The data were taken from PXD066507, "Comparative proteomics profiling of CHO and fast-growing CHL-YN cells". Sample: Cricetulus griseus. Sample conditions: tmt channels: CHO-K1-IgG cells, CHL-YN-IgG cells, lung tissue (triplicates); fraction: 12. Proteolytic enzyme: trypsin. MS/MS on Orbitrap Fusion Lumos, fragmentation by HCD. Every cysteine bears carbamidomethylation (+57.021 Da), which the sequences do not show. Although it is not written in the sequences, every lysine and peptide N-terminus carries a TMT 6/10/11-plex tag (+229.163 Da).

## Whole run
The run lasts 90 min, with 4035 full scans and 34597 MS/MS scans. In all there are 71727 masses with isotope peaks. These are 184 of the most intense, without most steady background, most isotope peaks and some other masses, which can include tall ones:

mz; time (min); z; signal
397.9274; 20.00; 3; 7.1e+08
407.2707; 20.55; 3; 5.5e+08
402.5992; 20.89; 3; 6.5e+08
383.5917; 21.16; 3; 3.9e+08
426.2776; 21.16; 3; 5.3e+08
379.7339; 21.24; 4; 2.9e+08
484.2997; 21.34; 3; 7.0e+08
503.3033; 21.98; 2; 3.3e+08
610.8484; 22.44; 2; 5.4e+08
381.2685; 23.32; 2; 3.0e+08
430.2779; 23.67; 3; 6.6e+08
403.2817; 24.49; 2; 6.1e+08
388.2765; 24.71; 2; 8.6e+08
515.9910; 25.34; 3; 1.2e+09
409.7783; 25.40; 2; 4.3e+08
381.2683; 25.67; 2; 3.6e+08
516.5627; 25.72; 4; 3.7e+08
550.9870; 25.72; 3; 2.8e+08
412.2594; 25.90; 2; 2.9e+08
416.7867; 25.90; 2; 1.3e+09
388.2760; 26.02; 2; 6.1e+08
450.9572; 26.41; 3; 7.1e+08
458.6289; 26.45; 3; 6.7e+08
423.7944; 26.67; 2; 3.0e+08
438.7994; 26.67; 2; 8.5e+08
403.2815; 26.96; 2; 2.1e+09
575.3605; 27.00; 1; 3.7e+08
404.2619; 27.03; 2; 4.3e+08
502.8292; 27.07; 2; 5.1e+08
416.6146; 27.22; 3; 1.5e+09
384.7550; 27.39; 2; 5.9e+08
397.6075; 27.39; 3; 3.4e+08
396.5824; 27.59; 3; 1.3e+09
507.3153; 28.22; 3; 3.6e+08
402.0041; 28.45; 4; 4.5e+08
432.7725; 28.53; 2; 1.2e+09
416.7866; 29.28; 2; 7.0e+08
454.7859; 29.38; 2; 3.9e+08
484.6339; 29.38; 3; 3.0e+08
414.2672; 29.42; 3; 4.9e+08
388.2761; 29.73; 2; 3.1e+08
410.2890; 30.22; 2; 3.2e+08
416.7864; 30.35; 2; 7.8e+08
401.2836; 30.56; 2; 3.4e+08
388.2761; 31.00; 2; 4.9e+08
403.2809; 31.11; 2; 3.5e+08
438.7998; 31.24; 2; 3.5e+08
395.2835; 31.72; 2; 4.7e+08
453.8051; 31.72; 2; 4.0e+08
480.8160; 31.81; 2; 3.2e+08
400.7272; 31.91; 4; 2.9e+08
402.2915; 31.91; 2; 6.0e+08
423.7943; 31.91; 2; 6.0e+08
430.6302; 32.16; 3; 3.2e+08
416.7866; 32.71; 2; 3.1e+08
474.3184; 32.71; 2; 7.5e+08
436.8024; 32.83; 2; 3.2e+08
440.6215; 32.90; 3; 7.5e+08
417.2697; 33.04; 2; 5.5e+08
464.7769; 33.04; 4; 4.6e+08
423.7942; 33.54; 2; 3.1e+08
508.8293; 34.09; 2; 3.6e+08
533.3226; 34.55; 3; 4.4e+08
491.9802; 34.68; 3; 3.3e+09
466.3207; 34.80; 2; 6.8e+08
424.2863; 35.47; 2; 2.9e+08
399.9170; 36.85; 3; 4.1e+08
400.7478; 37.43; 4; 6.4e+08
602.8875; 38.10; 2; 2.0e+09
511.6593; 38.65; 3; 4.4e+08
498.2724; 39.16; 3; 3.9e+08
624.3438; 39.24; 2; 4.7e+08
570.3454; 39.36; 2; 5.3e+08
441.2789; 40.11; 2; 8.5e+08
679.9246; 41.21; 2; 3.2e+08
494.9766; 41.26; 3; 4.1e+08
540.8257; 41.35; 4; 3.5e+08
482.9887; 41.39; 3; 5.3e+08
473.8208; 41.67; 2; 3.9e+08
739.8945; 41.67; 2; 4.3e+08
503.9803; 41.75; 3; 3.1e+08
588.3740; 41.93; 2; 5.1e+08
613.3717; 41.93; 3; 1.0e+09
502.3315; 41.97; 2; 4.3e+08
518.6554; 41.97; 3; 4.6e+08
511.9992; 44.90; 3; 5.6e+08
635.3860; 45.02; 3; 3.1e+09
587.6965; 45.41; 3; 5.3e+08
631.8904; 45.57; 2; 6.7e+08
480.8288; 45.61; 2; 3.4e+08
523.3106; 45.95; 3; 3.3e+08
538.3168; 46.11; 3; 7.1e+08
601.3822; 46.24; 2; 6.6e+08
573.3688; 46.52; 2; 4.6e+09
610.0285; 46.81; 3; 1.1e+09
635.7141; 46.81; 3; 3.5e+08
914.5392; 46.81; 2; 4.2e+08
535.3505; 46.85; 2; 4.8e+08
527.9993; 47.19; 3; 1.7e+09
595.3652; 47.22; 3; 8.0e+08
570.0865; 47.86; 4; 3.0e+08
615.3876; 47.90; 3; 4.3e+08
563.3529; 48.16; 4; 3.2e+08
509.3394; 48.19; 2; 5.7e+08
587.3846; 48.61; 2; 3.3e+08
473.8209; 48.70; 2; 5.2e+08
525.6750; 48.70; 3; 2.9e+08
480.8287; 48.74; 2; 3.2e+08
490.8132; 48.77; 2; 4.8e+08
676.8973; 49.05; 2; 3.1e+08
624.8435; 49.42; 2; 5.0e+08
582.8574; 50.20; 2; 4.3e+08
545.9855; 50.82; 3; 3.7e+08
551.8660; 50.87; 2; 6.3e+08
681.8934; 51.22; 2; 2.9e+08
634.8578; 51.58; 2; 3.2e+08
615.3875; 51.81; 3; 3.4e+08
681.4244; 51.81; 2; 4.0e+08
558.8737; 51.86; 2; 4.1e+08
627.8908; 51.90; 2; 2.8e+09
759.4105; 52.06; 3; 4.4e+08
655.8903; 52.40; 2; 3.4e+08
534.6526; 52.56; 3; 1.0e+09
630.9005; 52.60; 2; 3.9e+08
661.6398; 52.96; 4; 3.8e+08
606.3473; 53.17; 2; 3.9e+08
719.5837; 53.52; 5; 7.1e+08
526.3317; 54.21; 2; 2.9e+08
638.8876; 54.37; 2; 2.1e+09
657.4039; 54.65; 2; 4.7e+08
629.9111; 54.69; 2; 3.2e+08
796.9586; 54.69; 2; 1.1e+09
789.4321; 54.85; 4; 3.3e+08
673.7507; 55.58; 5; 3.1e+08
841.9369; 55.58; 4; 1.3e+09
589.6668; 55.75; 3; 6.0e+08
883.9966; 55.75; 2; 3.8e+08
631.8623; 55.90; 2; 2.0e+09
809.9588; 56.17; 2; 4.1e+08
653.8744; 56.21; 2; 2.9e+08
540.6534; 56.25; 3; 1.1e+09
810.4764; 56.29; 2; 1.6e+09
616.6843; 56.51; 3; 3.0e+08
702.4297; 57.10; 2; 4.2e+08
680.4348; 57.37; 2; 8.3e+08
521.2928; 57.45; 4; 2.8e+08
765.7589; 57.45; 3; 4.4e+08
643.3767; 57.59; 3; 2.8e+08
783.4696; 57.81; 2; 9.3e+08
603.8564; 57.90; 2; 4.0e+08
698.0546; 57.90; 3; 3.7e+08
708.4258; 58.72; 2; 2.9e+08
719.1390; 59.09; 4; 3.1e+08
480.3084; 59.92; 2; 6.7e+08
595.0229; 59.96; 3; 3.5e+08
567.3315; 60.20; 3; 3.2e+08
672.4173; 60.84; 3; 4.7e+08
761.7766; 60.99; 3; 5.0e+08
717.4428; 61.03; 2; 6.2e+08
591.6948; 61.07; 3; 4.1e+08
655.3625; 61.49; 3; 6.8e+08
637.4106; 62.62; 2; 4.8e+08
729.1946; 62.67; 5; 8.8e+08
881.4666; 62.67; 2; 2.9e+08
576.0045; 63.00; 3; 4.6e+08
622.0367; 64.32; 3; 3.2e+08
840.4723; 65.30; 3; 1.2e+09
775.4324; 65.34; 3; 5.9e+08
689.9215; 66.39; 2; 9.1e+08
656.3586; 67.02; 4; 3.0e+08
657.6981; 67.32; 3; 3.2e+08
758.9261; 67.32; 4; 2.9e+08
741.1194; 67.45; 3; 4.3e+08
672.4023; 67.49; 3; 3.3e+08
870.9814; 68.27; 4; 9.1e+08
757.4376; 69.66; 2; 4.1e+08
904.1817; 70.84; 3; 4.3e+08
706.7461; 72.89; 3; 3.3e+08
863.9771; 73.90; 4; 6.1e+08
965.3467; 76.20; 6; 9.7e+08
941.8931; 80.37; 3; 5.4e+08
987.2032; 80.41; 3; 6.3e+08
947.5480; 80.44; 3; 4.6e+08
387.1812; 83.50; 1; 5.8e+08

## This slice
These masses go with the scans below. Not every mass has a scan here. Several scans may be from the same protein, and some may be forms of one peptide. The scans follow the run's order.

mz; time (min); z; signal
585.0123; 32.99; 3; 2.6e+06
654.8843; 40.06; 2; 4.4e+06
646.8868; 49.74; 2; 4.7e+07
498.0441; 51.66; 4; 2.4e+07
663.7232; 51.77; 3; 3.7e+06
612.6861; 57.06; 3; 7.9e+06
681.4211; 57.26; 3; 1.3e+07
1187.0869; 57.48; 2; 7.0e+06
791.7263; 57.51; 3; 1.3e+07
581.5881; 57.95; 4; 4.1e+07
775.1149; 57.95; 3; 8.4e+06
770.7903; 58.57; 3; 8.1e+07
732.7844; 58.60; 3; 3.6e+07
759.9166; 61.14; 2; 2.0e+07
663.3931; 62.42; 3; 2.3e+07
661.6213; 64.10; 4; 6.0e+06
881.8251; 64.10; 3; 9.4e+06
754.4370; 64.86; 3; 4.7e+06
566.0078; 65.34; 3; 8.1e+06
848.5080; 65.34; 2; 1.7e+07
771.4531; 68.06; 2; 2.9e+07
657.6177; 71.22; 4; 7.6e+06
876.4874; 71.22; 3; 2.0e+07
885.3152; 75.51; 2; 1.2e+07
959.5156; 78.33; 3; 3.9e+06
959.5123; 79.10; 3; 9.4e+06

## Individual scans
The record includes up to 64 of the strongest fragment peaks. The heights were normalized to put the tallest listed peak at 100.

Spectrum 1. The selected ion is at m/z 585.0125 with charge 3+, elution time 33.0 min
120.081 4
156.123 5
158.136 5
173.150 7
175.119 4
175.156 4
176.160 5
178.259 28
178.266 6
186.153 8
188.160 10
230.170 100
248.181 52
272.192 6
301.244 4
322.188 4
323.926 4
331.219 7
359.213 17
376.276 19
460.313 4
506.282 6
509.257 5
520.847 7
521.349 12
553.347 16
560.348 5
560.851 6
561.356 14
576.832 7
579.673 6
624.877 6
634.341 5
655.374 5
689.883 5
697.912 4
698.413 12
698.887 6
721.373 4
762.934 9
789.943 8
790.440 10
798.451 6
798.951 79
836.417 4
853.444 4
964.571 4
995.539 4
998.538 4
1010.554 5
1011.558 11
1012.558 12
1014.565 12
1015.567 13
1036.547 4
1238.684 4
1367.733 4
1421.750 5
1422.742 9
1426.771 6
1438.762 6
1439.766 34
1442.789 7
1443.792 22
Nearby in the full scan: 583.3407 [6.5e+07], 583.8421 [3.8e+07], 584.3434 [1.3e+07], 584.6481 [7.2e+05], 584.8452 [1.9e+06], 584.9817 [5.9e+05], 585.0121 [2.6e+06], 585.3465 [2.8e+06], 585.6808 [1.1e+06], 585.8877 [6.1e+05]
Annotated peaks: 376.276 y1, 561.356 y3, 560.348 y6^2, 697.912 y8^2, 359.213 b1, 506.282 b2, 634.341 b3, 721.373 b4, 331.219 a1, 120.081 Imm-F, 230.170 tag ion, 560.851 y6^2 isotope
Proposed peptide: EFQSNKGQK
Confidence: 90%
Alternatives: none close
Protein: Complement C3 (C3, A0A8C2LJN1)

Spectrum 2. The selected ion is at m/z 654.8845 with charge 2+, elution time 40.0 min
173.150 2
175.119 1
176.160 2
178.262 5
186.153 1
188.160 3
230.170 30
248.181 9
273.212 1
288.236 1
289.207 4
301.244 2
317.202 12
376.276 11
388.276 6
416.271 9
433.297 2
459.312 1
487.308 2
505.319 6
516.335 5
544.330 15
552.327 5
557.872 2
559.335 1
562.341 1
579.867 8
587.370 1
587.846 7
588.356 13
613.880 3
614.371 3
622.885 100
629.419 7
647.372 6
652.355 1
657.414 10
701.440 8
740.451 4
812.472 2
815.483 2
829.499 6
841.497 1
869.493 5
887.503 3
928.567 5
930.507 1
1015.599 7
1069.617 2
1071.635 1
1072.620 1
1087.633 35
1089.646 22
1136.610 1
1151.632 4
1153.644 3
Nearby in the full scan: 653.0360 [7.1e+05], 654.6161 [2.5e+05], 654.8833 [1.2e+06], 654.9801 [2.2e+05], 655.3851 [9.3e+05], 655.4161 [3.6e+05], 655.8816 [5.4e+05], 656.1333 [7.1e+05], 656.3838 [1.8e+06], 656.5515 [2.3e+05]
Annotated peaks: 376.276 y1, 505.319 y2, 652.355 y3, 317.202 b1, 416.271 b2, 544.330 b3, 657.414 b4, 487.308 y2-H2O, 588.356 y3-CH4SO, 701.440 y4-CH4SO, 829.499 y5-CH4SO, 928.567 y6-CH4SO, 740.451 b5-CH4SO, 869.493 b6-CH4SO, 289.207 a1, 388.276 a2, 516.335 a3, 629.419 a4, 622.885 precursor-CH4SO^2, 230.170 tag ion
Proposed peptide: SVQLM[Oxidation]EK
Confidence: 99%
Alternatives: none close
Protein: Complement C3 (C3, A0A8C2LJN1)

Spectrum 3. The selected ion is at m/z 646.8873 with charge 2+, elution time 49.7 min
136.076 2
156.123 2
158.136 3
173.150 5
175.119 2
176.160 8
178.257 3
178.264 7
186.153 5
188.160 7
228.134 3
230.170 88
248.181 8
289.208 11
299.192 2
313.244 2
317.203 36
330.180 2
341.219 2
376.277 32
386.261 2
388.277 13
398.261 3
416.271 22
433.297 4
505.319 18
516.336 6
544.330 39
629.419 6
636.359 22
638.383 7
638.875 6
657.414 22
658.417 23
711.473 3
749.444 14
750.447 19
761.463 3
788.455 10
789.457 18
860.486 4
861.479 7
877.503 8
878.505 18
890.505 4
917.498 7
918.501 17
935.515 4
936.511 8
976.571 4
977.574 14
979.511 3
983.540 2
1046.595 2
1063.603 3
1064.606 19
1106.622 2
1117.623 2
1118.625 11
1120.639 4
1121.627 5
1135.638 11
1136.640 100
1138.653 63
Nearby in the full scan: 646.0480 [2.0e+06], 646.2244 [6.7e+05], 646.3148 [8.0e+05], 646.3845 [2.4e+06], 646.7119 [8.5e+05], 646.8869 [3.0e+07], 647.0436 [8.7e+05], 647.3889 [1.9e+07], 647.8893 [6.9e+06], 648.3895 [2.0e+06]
Against scan 2, the neutral mass is about 15.99 Da lighter. Recurring here: scan 2's b1, b2, b3, b4, y1 and y2. Moved by the same mass: scan 2's y3 to 636.359.
Annotated peaks: 376.277 y1, 505.319 y2, 636.359 y3, 749.444 y4, 877.503 y5, 976.571 y6, 317.203 b1, 416.271 b2, 544.330 b3, 657.414 b4, 788.455 b5, 917.498 b6, 398.261 b2-H2O, 289.208 a1, 388.277 a2, 516.336 a3, 629.419 a4, 341.219 VQL internal, 230.170 tag ion
Proposed peptide: SVQLMEK
Confidence: 99%
Alternatives: none close
Protein: Complement C3 (C3, A0A8C2LJN1)

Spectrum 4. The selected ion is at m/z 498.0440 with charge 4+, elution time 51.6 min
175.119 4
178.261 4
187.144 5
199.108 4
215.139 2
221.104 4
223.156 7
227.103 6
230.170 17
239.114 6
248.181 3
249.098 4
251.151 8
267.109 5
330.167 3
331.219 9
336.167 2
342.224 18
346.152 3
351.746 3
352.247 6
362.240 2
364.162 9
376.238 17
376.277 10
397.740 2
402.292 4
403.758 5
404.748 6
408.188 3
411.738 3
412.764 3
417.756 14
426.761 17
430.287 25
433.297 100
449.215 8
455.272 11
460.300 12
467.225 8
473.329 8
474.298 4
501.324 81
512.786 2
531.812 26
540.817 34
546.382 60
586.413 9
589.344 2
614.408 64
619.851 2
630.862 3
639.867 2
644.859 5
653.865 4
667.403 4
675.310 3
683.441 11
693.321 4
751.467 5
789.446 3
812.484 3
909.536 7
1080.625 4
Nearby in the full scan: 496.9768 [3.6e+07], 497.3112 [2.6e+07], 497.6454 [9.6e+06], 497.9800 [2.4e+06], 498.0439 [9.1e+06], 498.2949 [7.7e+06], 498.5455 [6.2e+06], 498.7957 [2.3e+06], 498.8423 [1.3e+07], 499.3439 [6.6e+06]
Annotated peaks: 376.277 y1, 433.297 y2, 546.382 y3, 683.441 y4, 342.224 y4^2, 812.484 y5, 909.536 y6, 455.272 y6^2, 512.786 y7^2, 619.851 y9^2, 331.219 b1, 430.287 b2, 501.324 b3, 614.408 b4, 751.467 b5, 376.238 b5^2, 426.761 b6^2, 1080.625 b8, 540.817 b8^2, 589.344 b9^2, 653.865 b10^2, 397.740 y5-H2O^2, 417.756 b6-H2O^2, 474.298 b7-H2O^2, 531.812 b8-H2O^2, 644.859 b10-H2O^2, 402.292 a2, 473.329 a3, 586.413 a4, 187.144 TL-CO internal, 199.108 PE-CO internal, 215.139 TL internal, 221.104 HT-H2O internal, 223.156 IH-CO internal, 227.103 PE internal, 239.114 HT internal, 249.098 EH-H2O internal, 251.151 IH internal, 267.109 EH internal, 330.167 TLD internal, 346.152 PEH-H2O internal, 364.162 PEH internal, 467.225 HTLD internal, 230.170 tag ion
Proposed peptide: TVAIHTLDPEHLGK
Confidence: 99%
Alternatives: none close
Protein: Complement C3 (C3, A0A8C2LJN1)

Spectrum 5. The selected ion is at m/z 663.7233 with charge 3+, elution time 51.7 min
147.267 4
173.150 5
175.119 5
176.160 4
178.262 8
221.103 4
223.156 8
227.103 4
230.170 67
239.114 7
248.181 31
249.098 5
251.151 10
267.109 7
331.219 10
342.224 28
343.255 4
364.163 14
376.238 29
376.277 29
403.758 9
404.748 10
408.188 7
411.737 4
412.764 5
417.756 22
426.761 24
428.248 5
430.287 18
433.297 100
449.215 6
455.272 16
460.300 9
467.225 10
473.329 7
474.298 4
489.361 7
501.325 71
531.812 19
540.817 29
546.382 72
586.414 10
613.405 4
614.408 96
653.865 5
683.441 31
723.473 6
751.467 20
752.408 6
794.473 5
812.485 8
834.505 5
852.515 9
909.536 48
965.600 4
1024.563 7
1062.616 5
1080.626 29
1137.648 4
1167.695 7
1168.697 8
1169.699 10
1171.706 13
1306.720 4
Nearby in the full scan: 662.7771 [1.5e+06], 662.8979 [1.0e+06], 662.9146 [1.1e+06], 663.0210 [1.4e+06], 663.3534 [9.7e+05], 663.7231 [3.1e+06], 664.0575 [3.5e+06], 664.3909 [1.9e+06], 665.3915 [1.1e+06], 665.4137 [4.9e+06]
Same neutral mass as scan 4, in a different charge state and at about the same time. Shared peaks include scan 4's y1, y2, y3, y4, y4^2, y5, y6 and y6^2.
Annotated peaks: 376.277 y1, 433.297 y2, 546.382 y3, 683.441 y4, 342.224 y4^2, 812.485 y5, 909.536 y6, 455.272 y6^2, 1024.563 y7, 1137.648 y8, 331.219 b1, 430.287 b2, 501.325 b3, 614.408 b4, 751.467 b5, 376.238 b5^2, 852.515 b6, 426.761 b6^2, 965.600 b7, 1080.626 b8, 540.817 b8^2, 1306.720 b10, 653.865 b10^2, 794.473 y5-H2O, 834.505 b6-H2O, 417.756 b6-H2O^2, 474.298 b7-H2O^2, 1062.616 b8-H2O, 531.812 b8-H2O^2, 473.329 a3, 586.414 a4, 723.473 a5, 221.103 HT-H2O internal, 223.156 IH-CO internal, 227.103 PE internal, 239.114 HT internal, 249.098 EH-H2O internal, 251.151 IH internal, 267.109 EH internal, 364.163 PEH internal, 467.225 HTLD internal, 230.170 tag ion
Proposed peptide: TVAIHTLDPEHLGK
Confidence: 99%
Alternatives: none close
Protein: Complement C3 (C3, A0A8C2LJN1)

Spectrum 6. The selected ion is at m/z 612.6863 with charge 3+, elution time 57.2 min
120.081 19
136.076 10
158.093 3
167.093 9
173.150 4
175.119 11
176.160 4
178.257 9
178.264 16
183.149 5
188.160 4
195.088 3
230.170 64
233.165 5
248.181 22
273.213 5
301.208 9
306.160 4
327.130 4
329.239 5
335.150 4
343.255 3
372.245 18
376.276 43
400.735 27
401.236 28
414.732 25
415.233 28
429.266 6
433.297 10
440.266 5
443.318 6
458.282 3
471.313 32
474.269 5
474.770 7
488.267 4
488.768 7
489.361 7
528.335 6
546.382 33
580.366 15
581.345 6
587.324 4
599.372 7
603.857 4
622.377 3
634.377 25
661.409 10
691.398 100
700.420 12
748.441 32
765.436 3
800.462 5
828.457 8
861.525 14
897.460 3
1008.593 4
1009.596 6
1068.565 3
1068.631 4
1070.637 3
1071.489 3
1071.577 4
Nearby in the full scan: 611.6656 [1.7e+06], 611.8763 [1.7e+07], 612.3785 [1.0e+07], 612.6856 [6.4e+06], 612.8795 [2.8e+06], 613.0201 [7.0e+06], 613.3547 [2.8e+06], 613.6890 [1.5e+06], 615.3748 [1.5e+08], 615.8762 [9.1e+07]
Annotated peaks: 376.276 y1, 489.361 y2, 546.382 y3, 661.409 y4, 748.441 y5, 861.525 y6, 1008.593 y7, 301.208 b1, 372.245 b2, 471.313 b3, 634.377 b4, 691.398 b5, 828.457 b6, 414.732 b6^2, 488.267 b7^2, 273.213 a1, 443.318 a3, 800.462 a6, 167.093 GH-CO internal, 195.088 GH internal, 120.081 Imm-F, 136.076 Imm-Y, 230.170 tag ion
Proposed peptide: AAVYGHFISDGIK
Confidence: 99%
Alternatives: none close
Protein: Complement C3 (C3, A0A8C2LJN1)

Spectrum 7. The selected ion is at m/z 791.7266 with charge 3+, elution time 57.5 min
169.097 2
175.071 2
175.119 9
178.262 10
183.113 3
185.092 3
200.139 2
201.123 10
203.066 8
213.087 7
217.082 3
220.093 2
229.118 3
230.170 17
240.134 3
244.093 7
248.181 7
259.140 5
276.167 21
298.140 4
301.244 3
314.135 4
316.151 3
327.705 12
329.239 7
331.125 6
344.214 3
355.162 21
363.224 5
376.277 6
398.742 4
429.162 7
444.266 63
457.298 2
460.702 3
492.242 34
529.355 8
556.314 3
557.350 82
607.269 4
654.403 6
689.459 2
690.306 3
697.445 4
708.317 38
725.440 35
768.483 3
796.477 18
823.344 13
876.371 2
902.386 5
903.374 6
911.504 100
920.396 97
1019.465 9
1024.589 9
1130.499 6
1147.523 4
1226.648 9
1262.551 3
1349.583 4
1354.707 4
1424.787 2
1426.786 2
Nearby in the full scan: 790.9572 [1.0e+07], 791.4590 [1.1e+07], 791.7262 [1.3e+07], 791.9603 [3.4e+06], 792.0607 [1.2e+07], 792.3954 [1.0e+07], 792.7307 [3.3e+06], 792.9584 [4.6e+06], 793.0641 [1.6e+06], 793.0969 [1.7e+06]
Annotated peaks: 175.119 y1, 276.167 y2, 492.242 y4, 607.269 y5, 708.317 y6, 823.344 y7, 920.396 y8, 460.702 y8^2, 1019.465 y9, 1147.523 y10, 1262.551 y11, 1349.583 y12, 329.239 b1, 444.266 b2, 557.350 b3, 654.403 b4, 725.440 b5, 796.477 b6, 911.504 b7, 1024.589 b8, 1226.648 b10, 1354.707 b11, 259.140 y2-NH3, 690.306 y6-H2O, 902.386 y8-H2O, 903.374 y8-NH3, 1130.499 y10-NH3, 301.244 a1, 529.355 a3, 697.445 a5, 768.483 a6, 169.097 PA internal, 175.071 SD-CO internal, 183.113 LS-H2O internal, 185.092 PD-CO internal, 201.123 LS internal, 203.066 SD internal, 213.087 PD internal, 217.082 DT internal, 229.118 DI internal, 240.134 PAA internal, 244.093 DQ internal, 298.140 DLS-H2O internal, 314.135 PDT internal, 316.151 DLS internal, 331.125 SDQ internal, 355.162 PAAD internal, 429.162 PDTD internal, 230.170 tag ion
Proposed peptide: VDIPAADLSDQVPDTDSETR
Confidence: 99%
Alternatives: none close
Protein: Complement C3 (C3, A0A8C2LJN1)

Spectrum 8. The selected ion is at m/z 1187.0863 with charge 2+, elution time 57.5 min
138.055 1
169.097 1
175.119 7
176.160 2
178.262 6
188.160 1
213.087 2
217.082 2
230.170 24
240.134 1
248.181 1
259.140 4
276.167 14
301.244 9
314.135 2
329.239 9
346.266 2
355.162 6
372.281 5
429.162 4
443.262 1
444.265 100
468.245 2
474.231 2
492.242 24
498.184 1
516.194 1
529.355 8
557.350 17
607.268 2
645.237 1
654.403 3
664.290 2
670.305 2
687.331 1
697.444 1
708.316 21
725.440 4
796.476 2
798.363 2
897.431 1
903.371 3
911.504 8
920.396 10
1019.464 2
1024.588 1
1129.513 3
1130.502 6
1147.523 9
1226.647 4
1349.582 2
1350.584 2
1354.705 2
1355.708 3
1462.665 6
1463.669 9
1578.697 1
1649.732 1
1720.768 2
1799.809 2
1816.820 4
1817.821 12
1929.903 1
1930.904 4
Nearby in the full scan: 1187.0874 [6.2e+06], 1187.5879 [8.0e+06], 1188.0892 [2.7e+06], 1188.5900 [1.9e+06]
Same neutral mass as scan 7, at another charge and at about the same time. Recurring here: scan 7's y2, y4, y5, y6, y8, y9, y10 and y12.
Annotated peaks: 175.119 y1, 276.167 y2, 492.242 y4, 607.268 y5, 708.316 y6, 920.396 y8, 1019.464 y9, 1147.523 y10, 1349.582 y12, 1462.665 y13, 1816.820 y17, 1929.903 y18, 329.239 b1, 444.265 b2, 557.350 b3, 654.403 b4, 725.440 b5, 796.476 b6, 911.504 b7, 1024.588 b8, 1226.647 b10, 1354.705 b11, 259.140 y2-NH3, 474.231 y4-H2O, 903.371 y8-NH3, 1129.513 y10-H2O, 1130.502 y10-NH3, 1799.809 y17-NH3, 301.244 a1, 529.355 a3, 697.444 a5, 169.097 PA internal, 213.087 PD internal, 217.082 DT internal, 240.134 PAA internal, 314.135 PDT internal, 355.162 PAAD internal, 429.162 PDTD internal, 468.245 PAADL internal, 516.194 PDTDS internal, 645.237 PDTDSE internal, 230.170 tag ion, 1350.584 y12 isotope, 1355.708 b11 isotope, 1463.669 y13 isotope
Proposed peptide: VDIPAADLSDQVPDTDSETR
Confidence: 99%
Alternatives: none close
Protein: Complement C3 (C3, A0A8C2LJN1)

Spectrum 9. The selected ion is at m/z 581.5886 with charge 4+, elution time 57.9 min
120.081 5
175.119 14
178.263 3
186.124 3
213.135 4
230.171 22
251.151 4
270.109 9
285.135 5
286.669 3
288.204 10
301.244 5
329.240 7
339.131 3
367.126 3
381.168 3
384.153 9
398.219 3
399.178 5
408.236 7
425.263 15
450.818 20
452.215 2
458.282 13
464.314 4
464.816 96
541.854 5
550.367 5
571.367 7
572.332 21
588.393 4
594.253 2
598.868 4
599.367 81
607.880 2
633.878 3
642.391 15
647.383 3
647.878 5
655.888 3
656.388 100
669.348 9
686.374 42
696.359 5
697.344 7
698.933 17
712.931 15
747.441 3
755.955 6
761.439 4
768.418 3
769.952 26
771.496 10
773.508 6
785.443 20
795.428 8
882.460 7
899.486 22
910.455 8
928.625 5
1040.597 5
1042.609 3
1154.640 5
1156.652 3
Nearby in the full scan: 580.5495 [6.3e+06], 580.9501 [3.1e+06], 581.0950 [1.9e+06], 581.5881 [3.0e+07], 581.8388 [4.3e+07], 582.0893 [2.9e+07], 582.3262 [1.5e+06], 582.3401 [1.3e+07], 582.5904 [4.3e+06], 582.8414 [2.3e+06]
Annotated peaks: 175.119 y1, 288.204 y2, 425.263 y3, 213.135 y3^2, 572.332 y4, 286.669 y4^2, 686.374 y5, 785.443 y6, 899.486 y7, 329.240 b1, 458.282 b2, 571.367 b3, 928.625 b4, 464.816 b4^2, 541.854 b6^2, 599.367 b7^2, 656.388 b8^2, 712.931 b9^2, 769.952 b10^2, 408.236 y3-NH3, 669.348 y5-NH3, 768.418 y6-NH3, 882.460 y7-NH3, 647.383 b8-H2O^2, 647.878 b8-NH3^2, 761.439 b10-NH3^2, 301.244 a1, 251.151 HL internal, 270.109 PGD internal, 285.135 FH internal, 384.153 PGDN internal, 398.219 FHL internal, 399.178 NFH internal, 120.081 Imm-F, 230.171 tag ion
Proposed peptide: VELKPGDNLNVNFHLR
Confidence: 99%
Alternatives: none close
Protein: Complement C3 (C3, A0A8C2LJN1)

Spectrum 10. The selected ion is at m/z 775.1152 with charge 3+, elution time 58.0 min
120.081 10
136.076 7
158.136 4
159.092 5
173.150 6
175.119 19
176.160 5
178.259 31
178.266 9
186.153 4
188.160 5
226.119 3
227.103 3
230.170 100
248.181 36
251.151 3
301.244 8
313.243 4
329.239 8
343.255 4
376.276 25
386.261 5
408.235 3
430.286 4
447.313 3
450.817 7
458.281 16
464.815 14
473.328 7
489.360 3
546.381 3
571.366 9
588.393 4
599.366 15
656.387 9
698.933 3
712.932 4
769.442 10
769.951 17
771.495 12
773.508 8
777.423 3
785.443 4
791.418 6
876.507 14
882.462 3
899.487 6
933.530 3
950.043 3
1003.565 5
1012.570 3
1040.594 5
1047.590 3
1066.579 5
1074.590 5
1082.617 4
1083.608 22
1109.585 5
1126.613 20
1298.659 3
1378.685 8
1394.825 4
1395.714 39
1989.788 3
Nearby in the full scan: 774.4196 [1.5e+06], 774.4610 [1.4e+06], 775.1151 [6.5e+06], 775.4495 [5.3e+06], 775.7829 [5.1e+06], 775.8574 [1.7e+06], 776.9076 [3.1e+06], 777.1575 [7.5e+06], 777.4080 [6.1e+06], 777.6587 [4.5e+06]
The same neutral mass as scan 9, in a different charge state and at about the same time. Recurring here: scan 9's b4^2, b7^2, b8^2, b9^2, b10^2, y1, y6 and y7.
Annotated peaks: 175.119 y1, 785.443 y6, 899.487 y7, 1012.570 y8, 1126.613 y9, 1298.659 y11, 1395.714 y12, 933.530 y14^2, 329.239 b1, 458.281 b2, 571.366 b3, 464.815 b4^2, 599.366 b7^2, 656.387 b8^2, 712.932 b9^2, 769.951 b10^2, 876.507 b12^2, 950.043 b13^2, 408.235 y3-NH3, 882.462 y7-NH3, 1109.585 y9-NH3, 1378.685 y12-NH3, 301.244 a1, 430.286 a2, 769.442 precursor-NH3^3, 251.151 HL internal, 120.081 Imm-F, 230.170 tag ion
Proposed peptide: VELKPGDNLNVNFHLR
Confidence: 99%
Alternatives: none close
Protein: Complement C3 (C3, A0A8C2LJN1)

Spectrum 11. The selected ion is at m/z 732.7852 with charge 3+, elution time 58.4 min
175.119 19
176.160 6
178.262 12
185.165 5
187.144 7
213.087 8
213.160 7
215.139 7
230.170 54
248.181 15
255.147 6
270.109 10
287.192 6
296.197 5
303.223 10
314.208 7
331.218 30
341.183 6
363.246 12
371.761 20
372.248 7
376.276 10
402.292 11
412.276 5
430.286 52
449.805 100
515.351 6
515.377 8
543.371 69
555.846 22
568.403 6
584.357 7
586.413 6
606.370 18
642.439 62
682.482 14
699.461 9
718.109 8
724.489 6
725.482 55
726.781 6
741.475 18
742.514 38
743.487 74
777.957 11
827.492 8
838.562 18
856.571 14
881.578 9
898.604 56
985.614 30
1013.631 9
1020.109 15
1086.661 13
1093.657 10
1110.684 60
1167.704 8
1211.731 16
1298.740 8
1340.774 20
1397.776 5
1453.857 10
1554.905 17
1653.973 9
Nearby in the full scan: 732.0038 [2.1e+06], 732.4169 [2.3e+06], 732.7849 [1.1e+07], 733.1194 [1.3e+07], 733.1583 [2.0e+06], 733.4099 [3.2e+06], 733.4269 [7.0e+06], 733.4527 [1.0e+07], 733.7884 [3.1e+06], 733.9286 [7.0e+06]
Annotated peaks: 175.119 y1, 742.514 y4, 371.761 y4^2, 898.604 y6, 449.805 y6^2, 1013.631 y7, 1110.684 y8, 555.846 y8^2, 1211.731 y9, 606.370 y9^2, 1340.774 y10, 1453.857 y11, 1554.905 y12, 777.957 y12^2, 1653.973 y13, 827.492 y13^2, 331.218 b1, 430.286 b2, 543.371 b3, 642.439 b4, 743.487 b5, 856.571 b6, 985.614 b7, 1086.661 b8, 1298.740 b10, 515.351 y2-NH3, 363.246 y4-NH3^2, 881.578 y6-NH3, 1093.657 y8-NH3, 412.276 b2-H2O, 725.482 b5-H2O, 838.562 b6-H2O, 303.223 a1, 402.292 a2, 515.377 a3, 726.781 precursor-H2O^3, 185.165 VI-CO internal, 187.144 TI-CO internal, 213.087 PD internal, 213.160 VI internal, 215.139 TI internal, 270.109 PDG internal, 296.197 IVT-H2O internal, 314.208 IVT internal, 568.403 PIK internal, 230.170 tag ion
Proposed peptide: TVIVTIETPDGVPIKR
Confidence: 99%
Alternatives: none close
Protein: Complement C3 (C3, A0A8C2LJN1)

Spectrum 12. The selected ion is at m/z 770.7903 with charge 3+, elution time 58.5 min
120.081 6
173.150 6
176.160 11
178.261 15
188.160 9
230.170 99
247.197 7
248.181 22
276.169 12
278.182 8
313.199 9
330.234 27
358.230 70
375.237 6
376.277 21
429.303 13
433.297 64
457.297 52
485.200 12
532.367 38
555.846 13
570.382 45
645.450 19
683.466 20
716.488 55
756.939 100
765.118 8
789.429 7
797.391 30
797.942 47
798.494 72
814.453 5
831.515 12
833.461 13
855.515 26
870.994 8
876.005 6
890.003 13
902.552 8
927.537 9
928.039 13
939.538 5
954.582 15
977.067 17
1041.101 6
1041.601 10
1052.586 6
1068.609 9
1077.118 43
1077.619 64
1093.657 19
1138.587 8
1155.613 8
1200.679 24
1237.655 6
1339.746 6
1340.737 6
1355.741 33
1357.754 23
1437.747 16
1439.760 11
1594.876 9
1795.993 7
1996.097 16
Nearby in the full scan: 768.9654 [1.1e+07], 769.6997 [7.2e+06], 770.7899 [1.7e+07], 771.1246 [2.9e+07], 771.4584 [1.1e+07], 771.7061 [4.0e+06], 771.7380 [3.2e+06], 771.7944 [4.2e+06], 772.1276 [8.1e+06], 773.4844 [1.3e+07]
Annotated peaks: 376.277 y1, 433.297 y2, 532.367 y3, 645.450 y4, 716.488 y5, 831.515 y6, 902.552 y7, 1200.679 y10, 756.939 y13^2, 814.453 y14^2, 870.994 y15^2, 927.537 y16^2, 977.067 y17^2, 358.230 b1, 457.297 b2, 570.382 b3, 683.466 b4, 798.494 b5, 855.515 b6, 954.582 b7, 555.846 b8^2, 1594.876 b13, 797.942 b13^2, 833.461 b14^2, 890.003 b15^2, 939.538 b16^2, 1339.746 y11-NH3, 1093.657 b8-NH3, 789.429 b13-NH3^2, 330.234 a1, 429.303 a2, 765.118 precursor-NH3^3, 313.199 GVR internal, 485.200 PSNAD internal, 230.170 tag ion, 928.039 y16^2 isotope
Proposed peptide: QVLLDGVRPSNADALVGK
Confidence: 99%
Alternatives: none close
Protein: Complement C3 (C3, A0A8C2LJN1)

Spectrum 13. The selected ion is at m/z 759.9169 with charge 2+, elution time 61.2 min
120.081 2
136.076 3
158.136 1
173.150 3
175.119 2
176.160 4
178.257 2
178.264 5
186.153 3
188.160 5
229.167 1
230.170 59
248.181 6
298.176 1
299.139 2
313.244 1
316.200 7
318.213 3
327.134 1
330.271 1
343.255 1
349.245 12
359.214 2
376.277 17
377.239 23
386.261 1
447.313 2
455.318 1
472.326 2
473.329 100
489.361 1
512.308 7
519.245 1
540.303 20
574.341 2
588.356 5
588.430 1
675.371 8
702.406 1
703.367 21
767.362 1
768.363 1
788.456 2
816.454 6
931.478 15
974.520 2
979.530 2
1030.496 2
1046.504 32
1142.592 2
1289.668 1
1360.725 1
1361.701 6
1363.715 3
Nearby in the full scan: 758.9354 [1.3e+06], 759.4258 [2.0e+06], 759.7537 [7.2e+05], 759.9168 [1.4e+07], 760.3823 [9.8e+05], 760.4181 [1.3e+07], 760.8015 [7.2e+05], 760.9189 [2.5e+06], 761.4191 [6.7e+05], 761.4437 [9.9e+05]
Annotated peaks: 376.277 y1, 473.329 y2, 588.356 y3, 979.530 y6, 1142.592 y7, 377.239 b1, 540.303 b2, 703.367 b3, 816.454 b4, 931.478 b5, 1046.504 b6, 455.318 y2-H2O, 349.245 a1, 512.308 a2, 675.371 a3, 788.456 a4, 299.139 YY-CO internal, 327.134 YY internal, 120.081 Imm-F, 136.076 Imm-Y, 230.170 tag ion
Proposed peptide: FYYIDDPK
Confidence: 99%
Alternatives: none close
Protein: Complement C3 (C3, A0A8C2LJN1)

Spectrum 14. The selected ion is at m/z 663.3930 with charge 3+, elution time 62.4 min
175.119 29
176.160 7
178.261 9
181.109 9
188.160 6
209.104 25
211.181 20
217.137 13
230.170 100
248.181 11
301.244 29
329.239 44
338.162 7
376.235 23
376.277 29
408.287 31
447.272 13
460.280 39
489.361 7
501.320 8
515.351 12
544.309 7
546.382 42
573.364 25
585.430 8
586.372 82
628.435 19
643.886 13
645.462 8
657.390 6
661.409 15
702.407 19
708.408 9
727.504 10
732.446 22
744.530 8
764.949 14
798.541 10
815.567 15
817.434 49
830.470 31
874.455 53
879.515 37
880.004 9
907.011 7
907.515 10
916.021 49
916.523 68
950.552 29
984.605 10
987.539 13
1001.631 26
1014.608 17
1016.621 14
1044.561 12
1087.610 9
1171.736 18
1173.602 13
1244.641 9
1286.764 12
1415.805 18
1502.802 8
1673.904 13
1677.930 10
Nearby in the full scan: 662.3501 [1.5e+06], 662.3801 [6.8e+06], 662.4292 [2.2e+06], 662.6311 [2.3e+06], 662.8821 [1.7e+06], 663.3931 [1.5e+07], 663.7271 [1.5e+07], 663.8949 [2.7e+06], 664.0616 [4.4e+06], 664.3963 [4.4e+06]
Annotated peaks: 175.119 y1, 645.462 y3, 744.530 y4, 815.567 y5, 408.287 y5^2, 1001.631 y7, 501.320 y7^2, 1171.736 y9, 586.372 y9^2, 1286.764 y10, 643.886 y10^2, 1415.805 y11, 708.408 y11^2, 764.949 y12^2, 830.470 y13^2, 329.239 b1, 460.280 b2, 573.364 b3, 702.407 b4, 817.434 b5, 874.455 b6, 987.539 b7, 1044.561 b8, 1173.602 b9, 1244.641 b10, 515.351 y2-NH3, 628.435 y3-NH3, 727.504 y4-NH3, 798.541 y5-NH3, 984.605 y7-NH3, 301.244 a1, 657.390 precursor-H2O^3, 230.170 tag ion
Proposed peptide: VMIEDGLGEAVLKR
Confidence: 99%
Alternatives: none close
Protein: Complement C3 (C3, A0A8C2LJN1)

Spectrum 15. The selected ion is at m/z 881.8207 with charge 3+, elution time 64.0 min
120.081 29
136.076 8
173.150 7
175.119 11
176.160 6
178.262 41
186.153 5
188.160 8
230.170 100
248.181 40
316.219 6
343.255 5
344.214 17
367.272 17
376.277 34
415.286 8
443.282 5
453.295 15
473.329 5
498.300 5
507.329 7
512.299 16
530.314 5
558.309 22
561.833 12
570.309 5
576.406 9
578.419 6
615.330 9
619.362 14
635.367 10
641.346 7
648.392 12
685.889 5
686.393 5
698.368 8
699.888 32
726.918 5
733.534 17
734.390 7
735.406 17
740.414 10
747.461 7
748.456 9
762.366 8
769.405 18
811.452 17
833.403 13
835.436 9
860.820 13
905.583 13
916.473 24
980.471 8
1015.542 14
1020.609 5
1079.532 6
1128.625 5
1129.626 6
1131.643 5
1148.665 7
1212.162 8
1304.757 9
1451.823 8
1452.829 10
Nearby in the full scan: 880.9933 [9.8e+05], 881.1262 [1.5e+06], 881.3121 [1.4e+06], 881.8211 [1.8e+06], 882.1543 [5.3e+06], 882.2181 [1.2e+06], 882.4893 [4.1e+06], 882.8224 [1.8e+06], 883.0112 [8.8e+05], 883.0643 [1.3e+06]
Annotated peaks: 376.277 y1, 733.534 y2, 367.272 y2^2, 905.583 y4, 453.295 y4^2, 1020.609 y5, 1148.665 y6, 1304.757 y8, 1451.823 y9, 734.390 y16^3, 344.214 b1, 443.282 b2, 558.309 b3, 615.330 b4, 762.366 b5, 833.403 b6, 980.471 b7, 1079.532 b8, 1131.643 y6-NH3, 698.368 b5-CH4SO, 769.405 b6-CH4SO, 916.473 b7-CH4SO, 1015.542 b8-CH4SO, 1128.625 b9-CH4SO, 316.219 a1, 415.286 a2, 530.314 a3, 120.081 Imm-F, 230.170 tag ion, 1129.626 b9-CH4SO isotope, 1452.829 y9 isotope
Proposed peptide: NVDGM[Oxidation]AFVIFGVQDGDKK
Confidence: 99%
Alternatives: none close
Protein: Complement C3 (C3, A0A8C2LJN1)

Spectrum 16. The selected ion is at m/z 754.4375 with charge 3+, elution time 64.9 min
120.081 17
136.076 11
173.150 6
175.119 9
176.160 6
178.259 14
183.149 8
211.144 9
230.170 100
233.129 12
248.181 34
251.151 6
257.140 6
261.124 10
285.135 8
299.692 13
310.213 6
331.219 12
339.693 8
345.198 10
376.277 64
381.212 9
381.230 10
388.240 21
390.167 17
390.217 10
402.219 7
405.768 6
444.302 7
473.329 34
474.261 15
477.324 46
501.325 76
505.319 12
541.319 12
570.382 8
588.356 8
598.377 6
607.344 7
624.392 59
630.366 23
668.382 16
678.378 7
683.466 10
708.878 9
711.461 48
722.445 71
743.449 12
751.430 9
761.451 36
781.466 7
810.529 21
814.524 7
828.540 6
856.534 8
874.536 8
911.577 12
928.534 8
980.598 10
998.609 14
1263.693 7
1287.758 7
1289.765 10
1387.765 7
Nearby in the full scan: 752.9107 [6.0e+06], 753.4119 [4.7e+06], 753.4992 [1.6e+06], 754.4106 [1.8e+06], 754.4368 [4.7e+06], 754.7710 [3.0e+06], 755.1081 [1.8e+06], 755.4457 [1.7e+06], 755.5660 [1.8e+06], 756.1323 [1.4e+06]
Annotated peaks: 376.277 y1, 477.324 y2, 624.392 y3, 761.451 y4, 381.230 y4^2, 874.536 y5, 1263.693 y8, 331.219 b1, 388.240 b2, 501.325 b3, 598.377 b4, 711.461 b5, 810.529 b6, 911.577 b7, 998.609 b8, 1387.765 b11, 928.534 y14-H2O^2, 980.598 b8-H2O, 473.329 a3, 570.382 a4, 683.466 a5, 183.149 IP-CO internal, 211.144 IP internal, 233.129 PY-CO internal, 251.151 IH internal, 257.140 HF-CO internal, 261.124 PY internal, 285.135 HF internal, 310.213 PIV internal, 390.167 PYE internal, 120.081 Imm-F, 136.076 Imm-Y, 230.170 tag ion
Proposed peptide: TGIPIVTSPYEIHFTK
Confidence: 99%
Alternatives: none close
Protein: Complement C3 (C3, A0A8C2LJN1)

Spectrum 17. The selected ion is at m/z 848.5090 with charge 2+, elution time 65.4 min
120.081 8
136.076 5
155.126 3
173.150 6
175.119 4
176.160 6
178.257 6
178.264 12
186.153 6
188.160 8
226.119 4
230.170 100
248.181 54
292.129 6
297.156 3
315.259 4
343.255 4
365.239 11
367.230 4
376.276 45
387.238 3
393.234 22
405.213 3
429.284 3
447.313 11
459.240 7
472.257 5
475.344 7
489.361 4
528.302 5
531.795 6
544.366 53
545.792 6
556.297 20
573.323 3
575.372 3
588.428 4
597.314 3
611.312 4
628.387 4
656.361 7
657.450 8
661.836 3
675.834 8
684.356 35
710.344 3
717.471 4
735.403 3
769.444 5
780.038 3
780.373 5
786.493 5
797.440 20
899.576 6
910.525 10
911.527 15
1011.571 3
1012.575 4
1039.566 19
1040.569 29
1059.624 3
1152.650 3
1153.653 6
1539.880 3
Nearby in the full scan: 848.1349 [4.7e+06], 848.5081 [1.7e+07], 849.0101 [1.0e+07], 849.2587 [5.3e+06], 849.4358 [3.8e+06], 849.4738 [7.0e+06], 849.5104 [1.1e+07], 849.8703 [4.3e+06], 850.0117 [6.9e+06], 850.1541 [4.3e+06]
Annotated peaks: 376.276 y1, 447.313 y2, 544.366 y3, 657.450 y4, 786.493 y5, 899.576 y6, 393.234 b1, 556.297 b2, 684.356 b3, 797.440 b4, 910.525 b5, 1039.566 b6, 1152.650 b7, 365.239 a1, 528.302 a2, 656.361 a3, 769.444 a4, 1011.571 a6, 292.129 YQ internal, 405.213 YQI internal, 136.076 Imm-Y, 230.170 tag ion
Proposed peptide: YYQIIEIPAK
Confidence: 99%
Alternatives: none close
Protein: Complement C3 (C3, A0A8C2LJN1)

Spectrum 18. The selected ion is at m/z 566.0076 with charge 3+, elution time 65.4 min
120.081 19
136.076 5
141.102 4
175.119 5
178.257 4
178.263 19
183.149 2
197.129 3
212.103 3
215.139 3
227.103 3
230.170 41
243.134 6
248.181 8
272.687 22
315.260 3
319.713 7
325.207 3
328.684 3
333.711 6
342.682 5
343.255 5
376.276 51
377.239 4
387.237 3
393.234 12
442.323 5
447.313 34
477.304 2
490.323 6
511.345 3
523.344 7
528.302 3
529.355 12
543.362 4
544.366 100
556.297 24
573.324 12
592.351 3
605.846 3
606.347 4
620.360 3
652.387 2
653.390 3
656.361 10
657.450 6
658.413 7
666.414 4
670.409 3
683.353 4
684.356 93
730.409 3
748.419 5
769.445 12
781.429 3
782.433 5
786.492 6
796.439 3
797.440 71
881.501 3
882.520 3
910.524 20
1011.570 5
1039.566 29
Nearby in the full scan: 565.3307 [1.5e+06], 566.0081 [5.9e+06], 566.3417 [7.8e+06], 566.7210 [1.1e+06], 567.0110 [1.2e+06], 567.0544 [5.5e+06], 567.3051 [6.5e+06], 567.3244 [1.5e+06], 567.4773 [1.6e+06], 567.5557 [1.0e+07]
Same neutral mass as scan 17, at another charge and at about the same time. The peaks in common include that scan's b4, b5, b6, y1, y2, y3, y4 and y5.
Annotated peaks: 376.276 y1, 447.313 y2, 544.366 y3, 272.687 y3^2, 657.450 y4, 786.492 y5, 393.234 b1, 556.297 b2, 684.356 b3, 797.440 b4, 910.524 b5, 1039.566 b6, 528.302 a2, 656.361 a3, 769.445 a4, 1011.570 a6, 215.139 IE-CO internal, 243.134 IE internal, 136.076 Imm-Y, 230.170 tag ion
Proposed peptide: YYQIIEIPAK
Confidence: 99%
Alternatives: none close
Protein: Complement C3 (C3, A0A8C2LJN1)

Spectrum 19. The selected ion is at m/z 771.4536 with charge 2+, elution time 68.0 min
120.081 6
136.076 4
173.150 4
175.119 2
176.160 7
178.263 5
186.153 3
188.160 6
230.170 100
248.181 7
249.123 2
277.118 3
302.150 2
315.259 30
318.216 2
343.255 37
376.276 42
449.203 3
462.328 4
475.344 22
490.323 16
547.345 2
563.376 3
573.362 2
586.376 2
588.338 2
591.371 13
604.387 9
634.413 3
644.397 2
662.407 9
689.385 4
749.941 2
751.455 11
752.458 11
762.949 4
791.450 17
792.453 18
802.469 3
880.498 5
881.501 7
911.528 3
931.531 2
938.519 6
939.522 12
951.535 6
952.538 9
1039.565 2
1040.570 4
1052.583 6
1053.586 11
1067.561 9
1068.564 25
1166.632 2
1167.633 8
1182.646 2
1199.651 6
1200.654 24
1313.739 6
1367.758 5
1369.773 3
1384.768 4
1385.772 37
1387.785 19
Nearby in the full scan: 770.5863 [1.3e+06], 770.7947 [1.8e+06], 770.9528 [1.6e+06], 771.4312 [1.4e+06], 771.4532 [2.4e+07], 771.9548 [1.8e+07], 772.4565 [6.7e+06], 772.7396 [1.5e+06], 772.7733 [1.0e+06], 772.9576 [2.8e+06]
Annotated peaks: 376.276 y1, 475.344 y2, 604.387 y3, 751.455 y4, 880.498 y5, 951.535 y6, 1052.583 y7, 1199.651 y8, 343.255 b1, 490.323 b2, 591.371 b3, 662.407 b4, 791.450 b5, 938.519 b6, 1067.561 b7, 1166.632 b8, 586.376 y3-H2O, 573.362 b3-H2O, 644.397 b4-H2O, 315.259 a1, 462.328 a2, 563.376 a3, 634.413 a4, 1039.565 a7, 249.123 FT internal, 277.118 EF internal, 449.203 FTAE internal, 120.081 Imm-F, 230.170 tag ion
Proposed peptide: IFTAEFEVK
Confidence: 99%
Alternatives: none close
Protein: Complement C3 (C3, A0A8C2LJN1)

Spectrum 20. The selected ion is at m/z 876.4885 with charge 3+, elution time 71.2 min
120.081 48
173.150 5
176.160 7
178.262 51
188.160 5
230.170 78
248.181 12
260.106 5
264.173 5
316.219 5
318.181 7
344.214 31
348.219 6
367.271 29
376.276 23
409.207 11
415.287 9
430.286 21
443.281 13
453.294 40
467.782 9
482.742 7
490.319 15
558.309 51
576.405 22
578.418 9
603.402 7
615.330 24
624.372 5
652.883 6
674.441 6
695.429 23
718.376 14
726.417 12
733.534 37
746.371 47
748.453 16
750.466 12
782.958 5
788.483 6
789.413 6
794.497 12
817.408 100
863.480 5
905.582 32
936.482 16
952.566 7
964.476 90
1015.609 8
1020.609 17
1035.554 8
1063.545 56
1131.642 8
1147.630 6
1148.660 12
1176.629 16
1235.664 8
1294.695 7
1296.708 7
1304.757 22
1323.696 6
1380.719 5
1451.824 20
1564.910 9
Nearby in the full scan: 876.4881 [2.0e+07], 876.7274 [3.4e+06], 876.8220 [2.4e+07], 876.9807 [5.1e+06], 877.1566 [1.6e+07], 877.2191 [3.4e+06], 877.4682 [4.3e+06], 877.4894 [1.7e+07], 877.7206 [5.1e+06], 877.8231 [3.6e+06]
Against scan 15, the neutral mass is about 16.00 Da lighter. Recurring here: scan 15's y2, y2^2, y4, y4^2, y5, y6, y8 and y9. Shifted by that mass: that scan's b5 to 746.371, b6 to 817.408, b7 to 964.476, b8 to 1063.545.
Annotated peaks: 376.276 y1, 733.534 y2, 367.271 y2^2, 905.582 y4, 453.294 y4^2, 1020.609 y5, 1148.660 y6, 624.372 y7^2, 1304.757 y8, 652.883 y8^2, 1451.824 y9, 726.417 y9^2, 1564.910 y10, 782.958 y10^2, 344.214 b1, 443.281 b2, 558.309 b3, 615.330 b4, 746.371 b5, 817.408 b6, 964.476 b7, 1063.545 b8, 1176.629 b9, 1323.696 b10, 1380.719 b11, 1131.642 y6-NH3, 316.219 a1, 415.287 a2, 718.376 a5, 789.413 a6, 936.482 a7, 1035.554 a8, 260.106 GMA internal, 318.181 AFV internal, 120.081 Imm-F, 230.170 tag ion
Proposed peptide: NVDGMAFVIFGVQDGDKK
Confidence: 99%
Alternatives: none close
Protein: Complement C3 (C3, A0A8C2LJN1)
Likely also present: TVPPAVTGVTFLSGGQSEEEASINLNAINK, 4+, precursor 876.23. Ions: 430.286 b2, 490.319 y2, 603.402 y3, 674.441 y4, 695.429 b5, 788.483 y5, 794.497 b6, 952.566 b8, 1015.609 y7

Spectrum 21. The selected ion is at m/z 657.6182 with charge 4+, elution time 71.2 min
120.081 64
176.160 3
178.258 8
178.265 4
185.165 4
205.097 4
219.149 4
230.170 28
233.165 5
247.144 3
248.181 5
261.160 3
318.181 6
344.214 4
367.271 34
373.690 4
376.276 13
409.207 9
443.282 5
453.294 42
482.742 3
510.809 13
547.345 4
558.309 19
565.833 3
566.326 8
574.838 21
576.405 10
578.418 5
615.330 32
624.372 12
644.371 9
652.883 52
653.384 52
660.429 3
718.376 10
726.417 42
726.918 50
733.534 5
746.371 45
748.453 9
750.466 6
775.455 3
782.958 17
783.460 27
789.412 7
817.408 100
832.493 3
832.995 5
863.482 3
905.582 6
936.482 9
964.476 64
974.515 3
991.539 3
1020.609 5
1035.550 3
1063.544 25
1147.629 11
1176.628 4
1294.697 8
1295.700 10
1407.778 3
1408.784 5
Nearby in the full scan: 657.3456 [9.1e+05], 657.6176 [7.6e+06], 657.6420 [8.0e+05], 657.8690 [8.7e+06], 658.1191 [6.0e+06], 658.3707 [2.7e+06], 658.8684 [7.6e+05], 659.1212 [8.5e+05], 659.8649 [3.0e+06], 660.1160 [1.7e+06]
The same neutral mass as scan 20, in a different charge state and at about the same time. Recurring here: that scan's y2^2, y4, y4^2, y5, y7^2, y8^2, y9^2 and y10^2.
Annotated peaks: 376.276 y1, 733.534 y2, 367.271 y2^2, 905.582 y4, 453.294 y4^2, 1020.609 y5, 510.809 y5^2, 574.838 y6^2, 624.372 y7^2, 652.883 y8^2, 726.417 y9^2, 782.958 y10^2, 832.493 y11^2, 344.214 b1, 443.282 b2, 558.309 b3, 615.330 b4, 746.371 b5, 817.408 b6, 964.476 b7, 1063.544 b8, 1176.628 b9, 565.833 y6-H2O^2, 566.326 y6-NH3^2, 644.371 y8-NH3^2, 718.376 a5, 789.412 a6, 936.482 a7, 1035.550 a8, 205.097 FG internal, 219.149 FV-CO internal, 233.165 IF-CO internal, 247.144 FV internal, 261.160 IF internal, 318.181 AFV internal, 120.081 Imm-F, 230.170 tag ion, 653.384 y8^2 isotope, 726.918 y9^2 isotope, 783.460 y10^2 isotope, 832.995 y11^2 isotope
Proposed peptide: NVDGMAFVIFGVQDGDKK
Confidence: 99%
Alternatives: none close
Protein: Complement C3 (C3, A0A8C2LJN1)

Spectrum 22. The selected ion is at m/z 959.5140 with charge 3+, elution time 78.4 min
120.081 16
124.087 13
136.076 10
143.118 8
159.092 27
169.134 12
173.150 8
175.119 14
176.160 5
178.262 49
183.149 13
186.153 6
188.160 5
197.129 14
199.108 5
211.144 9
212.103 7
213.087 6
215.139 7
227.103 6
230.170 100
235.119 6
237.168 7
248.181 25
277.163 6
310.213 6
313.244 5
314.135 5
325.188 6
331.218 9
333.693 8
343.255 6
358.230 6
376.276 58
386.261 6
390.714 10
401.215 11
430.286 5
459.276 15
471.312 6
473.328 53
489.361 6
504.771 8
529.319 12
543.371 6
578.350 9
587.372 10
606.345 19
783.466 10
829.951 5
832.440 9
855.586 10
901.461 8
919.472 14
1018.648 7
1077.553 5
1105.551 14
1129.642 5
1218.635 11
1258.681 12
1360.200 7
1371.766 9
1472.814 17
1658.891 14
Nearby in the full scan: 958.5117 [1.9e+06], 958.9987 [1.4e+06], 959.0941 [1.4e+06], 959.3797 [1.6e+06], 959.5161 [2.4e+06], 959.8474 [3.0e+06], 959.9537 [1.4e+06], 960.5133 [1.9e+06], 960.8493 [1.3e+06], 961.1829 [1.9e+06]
Annotated peaks: 175.119 y1, 401.215 y3, 1129.642 y7, 1258.681 y8, 1371.766 y9, 1472.814 y10, 1658.891 y11, 829.951 y11^2, 331.218 b1, 459.276 b2, 606.345 b3, 832.440 b5, 919.472 b6, 1105.551 b7, 1218.635 b8, 901.461 b6-H2O, 578.350 a3, 1077.553 a7, 314.135 PES internal, 120.081 Imm-F, 159.092 Imm-W, 230.170 tag ion
Proposed peptide: TQFPESWLWTIEELKEPER
Confidence: 99%
Alternatives: none close
Protein: Complement C3 (C3, A0A8C2LJN1)

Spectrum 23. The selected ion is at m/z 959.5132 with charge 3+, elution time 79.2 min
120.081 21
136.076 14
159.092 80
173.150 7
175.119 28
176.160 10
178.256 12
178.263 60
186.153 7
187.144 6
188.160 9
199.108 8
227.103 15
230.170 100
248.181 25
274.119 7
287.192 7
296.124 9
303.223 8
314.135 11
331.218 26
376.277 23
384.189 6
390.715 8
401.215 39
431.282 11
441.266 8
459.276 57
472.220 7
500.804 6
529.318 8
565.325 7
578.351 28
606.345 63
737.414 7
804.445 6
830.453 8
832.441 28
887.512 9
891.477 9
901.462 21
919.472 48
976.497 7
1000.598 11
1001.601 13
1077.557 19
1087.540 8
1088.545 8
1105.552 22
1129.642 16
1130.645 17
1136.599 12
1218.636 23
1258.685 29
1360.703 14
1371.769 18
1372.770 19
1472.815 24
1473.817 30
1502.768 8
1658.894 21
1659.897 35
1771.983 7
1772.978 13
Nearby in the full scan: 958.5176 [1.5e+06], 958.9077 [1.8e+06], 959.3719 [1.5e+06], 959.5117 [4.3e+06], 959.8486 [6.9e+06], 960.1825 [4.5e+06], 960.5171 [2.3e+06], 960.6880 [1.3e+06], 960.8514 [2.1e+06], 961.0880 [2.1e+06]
Same precursor as scan 22. Recurring here: that scan's b8, y1, y3, y7, y8, y9, y10 and y11.
Annotated peaks: 175.119 y1, 401.215 y3, 887.512 y5, 1000.598 y6, 500.804 y6^2, 1129.642 y7, 565.325 y7^2, 1258.685 y8, 1371.769 y9, 1472.815 y10, 1658.894 y11, 1771.983 y12, 331.218 b1, 459.276 b2, 606.345 b3, 832.441 b5, 919.472 b6, 1105.552 b7, 1218.636 b8, 384.189 y3-NH3, 441.266 b2-H2O, 901.462 b6-H2O, 1087.540 b7-H2O, 303.223 a1, 431.282 a2, 578.351 a3, 804.445 a5, 891.477 a6, 1077.557 a7, 199.108 PE-CO internal, 227.103 PE internal, 274.119 SW internal, 296.124 PES-H2O internal, 314.135 PES internal, 120.081 Imm-F, 159.092 Imm-W, 230.170 tag ion, 1001.601 y6 isotope, 1088.545 b7-H2O isotope, 1130.645 y7 isotope, 1372.770 y9 isotope, 1473.817 y10 isotope, 1659.897 y11 isotope, 1772.978 y12 isotope
Proposed peptide: TQFPESWLWTIEELKEPER
Confidence: 99%
Alternatives: none close
Protein: Complement C3 (C3, A0A8C2LJN1)

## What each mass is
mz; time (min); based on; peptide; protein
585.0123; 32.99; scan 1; EFQSNKGQK; Complement C3 (A0A8C2LJN1)
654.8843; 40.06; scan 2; SVQLM[Oxidation]EK; Complement C3 (A0A8C2LJN1)
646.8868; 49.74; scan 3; SVQLMEK; Complement C3 (A0A8C2LJN1)
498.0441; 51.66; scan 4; TVAIHTLDPEHLGK; Complement C3 (A0A8C2LJN1)
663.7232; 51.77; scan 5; TVAIHTLDPEHLGK; Complement C3 (A0A8C2LJN1)
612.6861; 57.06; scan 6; AAVYGHFISDGIK; Complement C3 (A0A8C2LJN1)
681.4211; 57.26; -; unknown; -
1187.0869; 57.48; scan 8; VDIPAADLSDQVPDTDSETR; Complement C3 (A0A8C2LJN1)
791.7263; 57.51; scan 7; VDIPAADLSDQVPDTDSETR; Complement C3 (A0A8C2LJN1)
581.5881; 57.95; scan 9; VELKPGDNLNVNFHLR; Complement C3 (A0A8C2LJN1)
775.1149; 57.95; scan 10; VELKPGDNLNVNFHLR; Complement C3 (A0A8C2LJN1)
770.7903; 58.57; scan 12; QVLLDGVRPSNADALVGK; Complement C3 (A0A8C2LJN1)
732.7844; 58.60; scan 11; TVIVTIETPDGVPIKR; Complement C3 (A0A8C2LJN1)
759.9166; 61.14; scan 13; FYYIDDPK; Complement C3 (A0A8C2LJN1)
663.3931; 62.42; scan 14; VMIEDGLGEAVLKR; Complement C3 (A0A8C2LJN1)
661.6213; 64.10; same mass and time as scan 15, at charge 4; NVDGM[Oxidation]AFVIFGVQDGDKK; Complement C3 (A0A8C2LJN1)
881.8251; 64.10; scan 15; NVDGM[Oxidation]AFVIFGVQDGDKK; Complement C3 (A0A8C2LJN1)
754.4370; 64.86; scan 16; TGIPIVTSPYEIHFTK; Complement C3 (A0A8C2LJN1)
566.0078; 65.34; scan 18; YYQIIEIPAK; Complement C3 (A0A8C2LJN1)
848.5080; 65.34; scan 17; YYQIIEIPAK; Complement C3 (A0A8C2LJN1)
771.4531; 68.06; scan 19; IFTAEFEVK; Complement C3 (A0A8C2LJN1)
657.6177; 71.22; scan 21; NVDGMAFVIFGVQDGDKK; Complement C3 (A0A8C2LJN1)
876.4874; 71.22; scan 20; NVDGMAFVIFGVQDGDKK; Complement C3 (A0A8C2LJN1)
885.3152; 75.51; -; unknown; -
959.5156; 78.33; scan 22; TQFPESWLWTIEELKEPER; Complement C3 (A0A8C2LJN1)
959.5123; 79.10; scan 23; TQFPESWLWTIEELKEPER; Complement C3 (A0A8C2LJN1)

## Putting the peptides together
- Scans 1, 2, 3, 4, 5, 6, 7, 8, 9, 10, 11, 12, 13, 14, 15, 16, 17, 18, 19, 20, 21, 22 and 23: 15 peptides of Complement C3 (C3, A0A8C2LJN1). These scans cover residues 97-105, 163-178, 218-226, 243-250, 265-282, 292-323, 345-360, 463-478, 672-678, 766-784, 883-892, 915-927, 942-955 and 961-980 of its 1666 residues.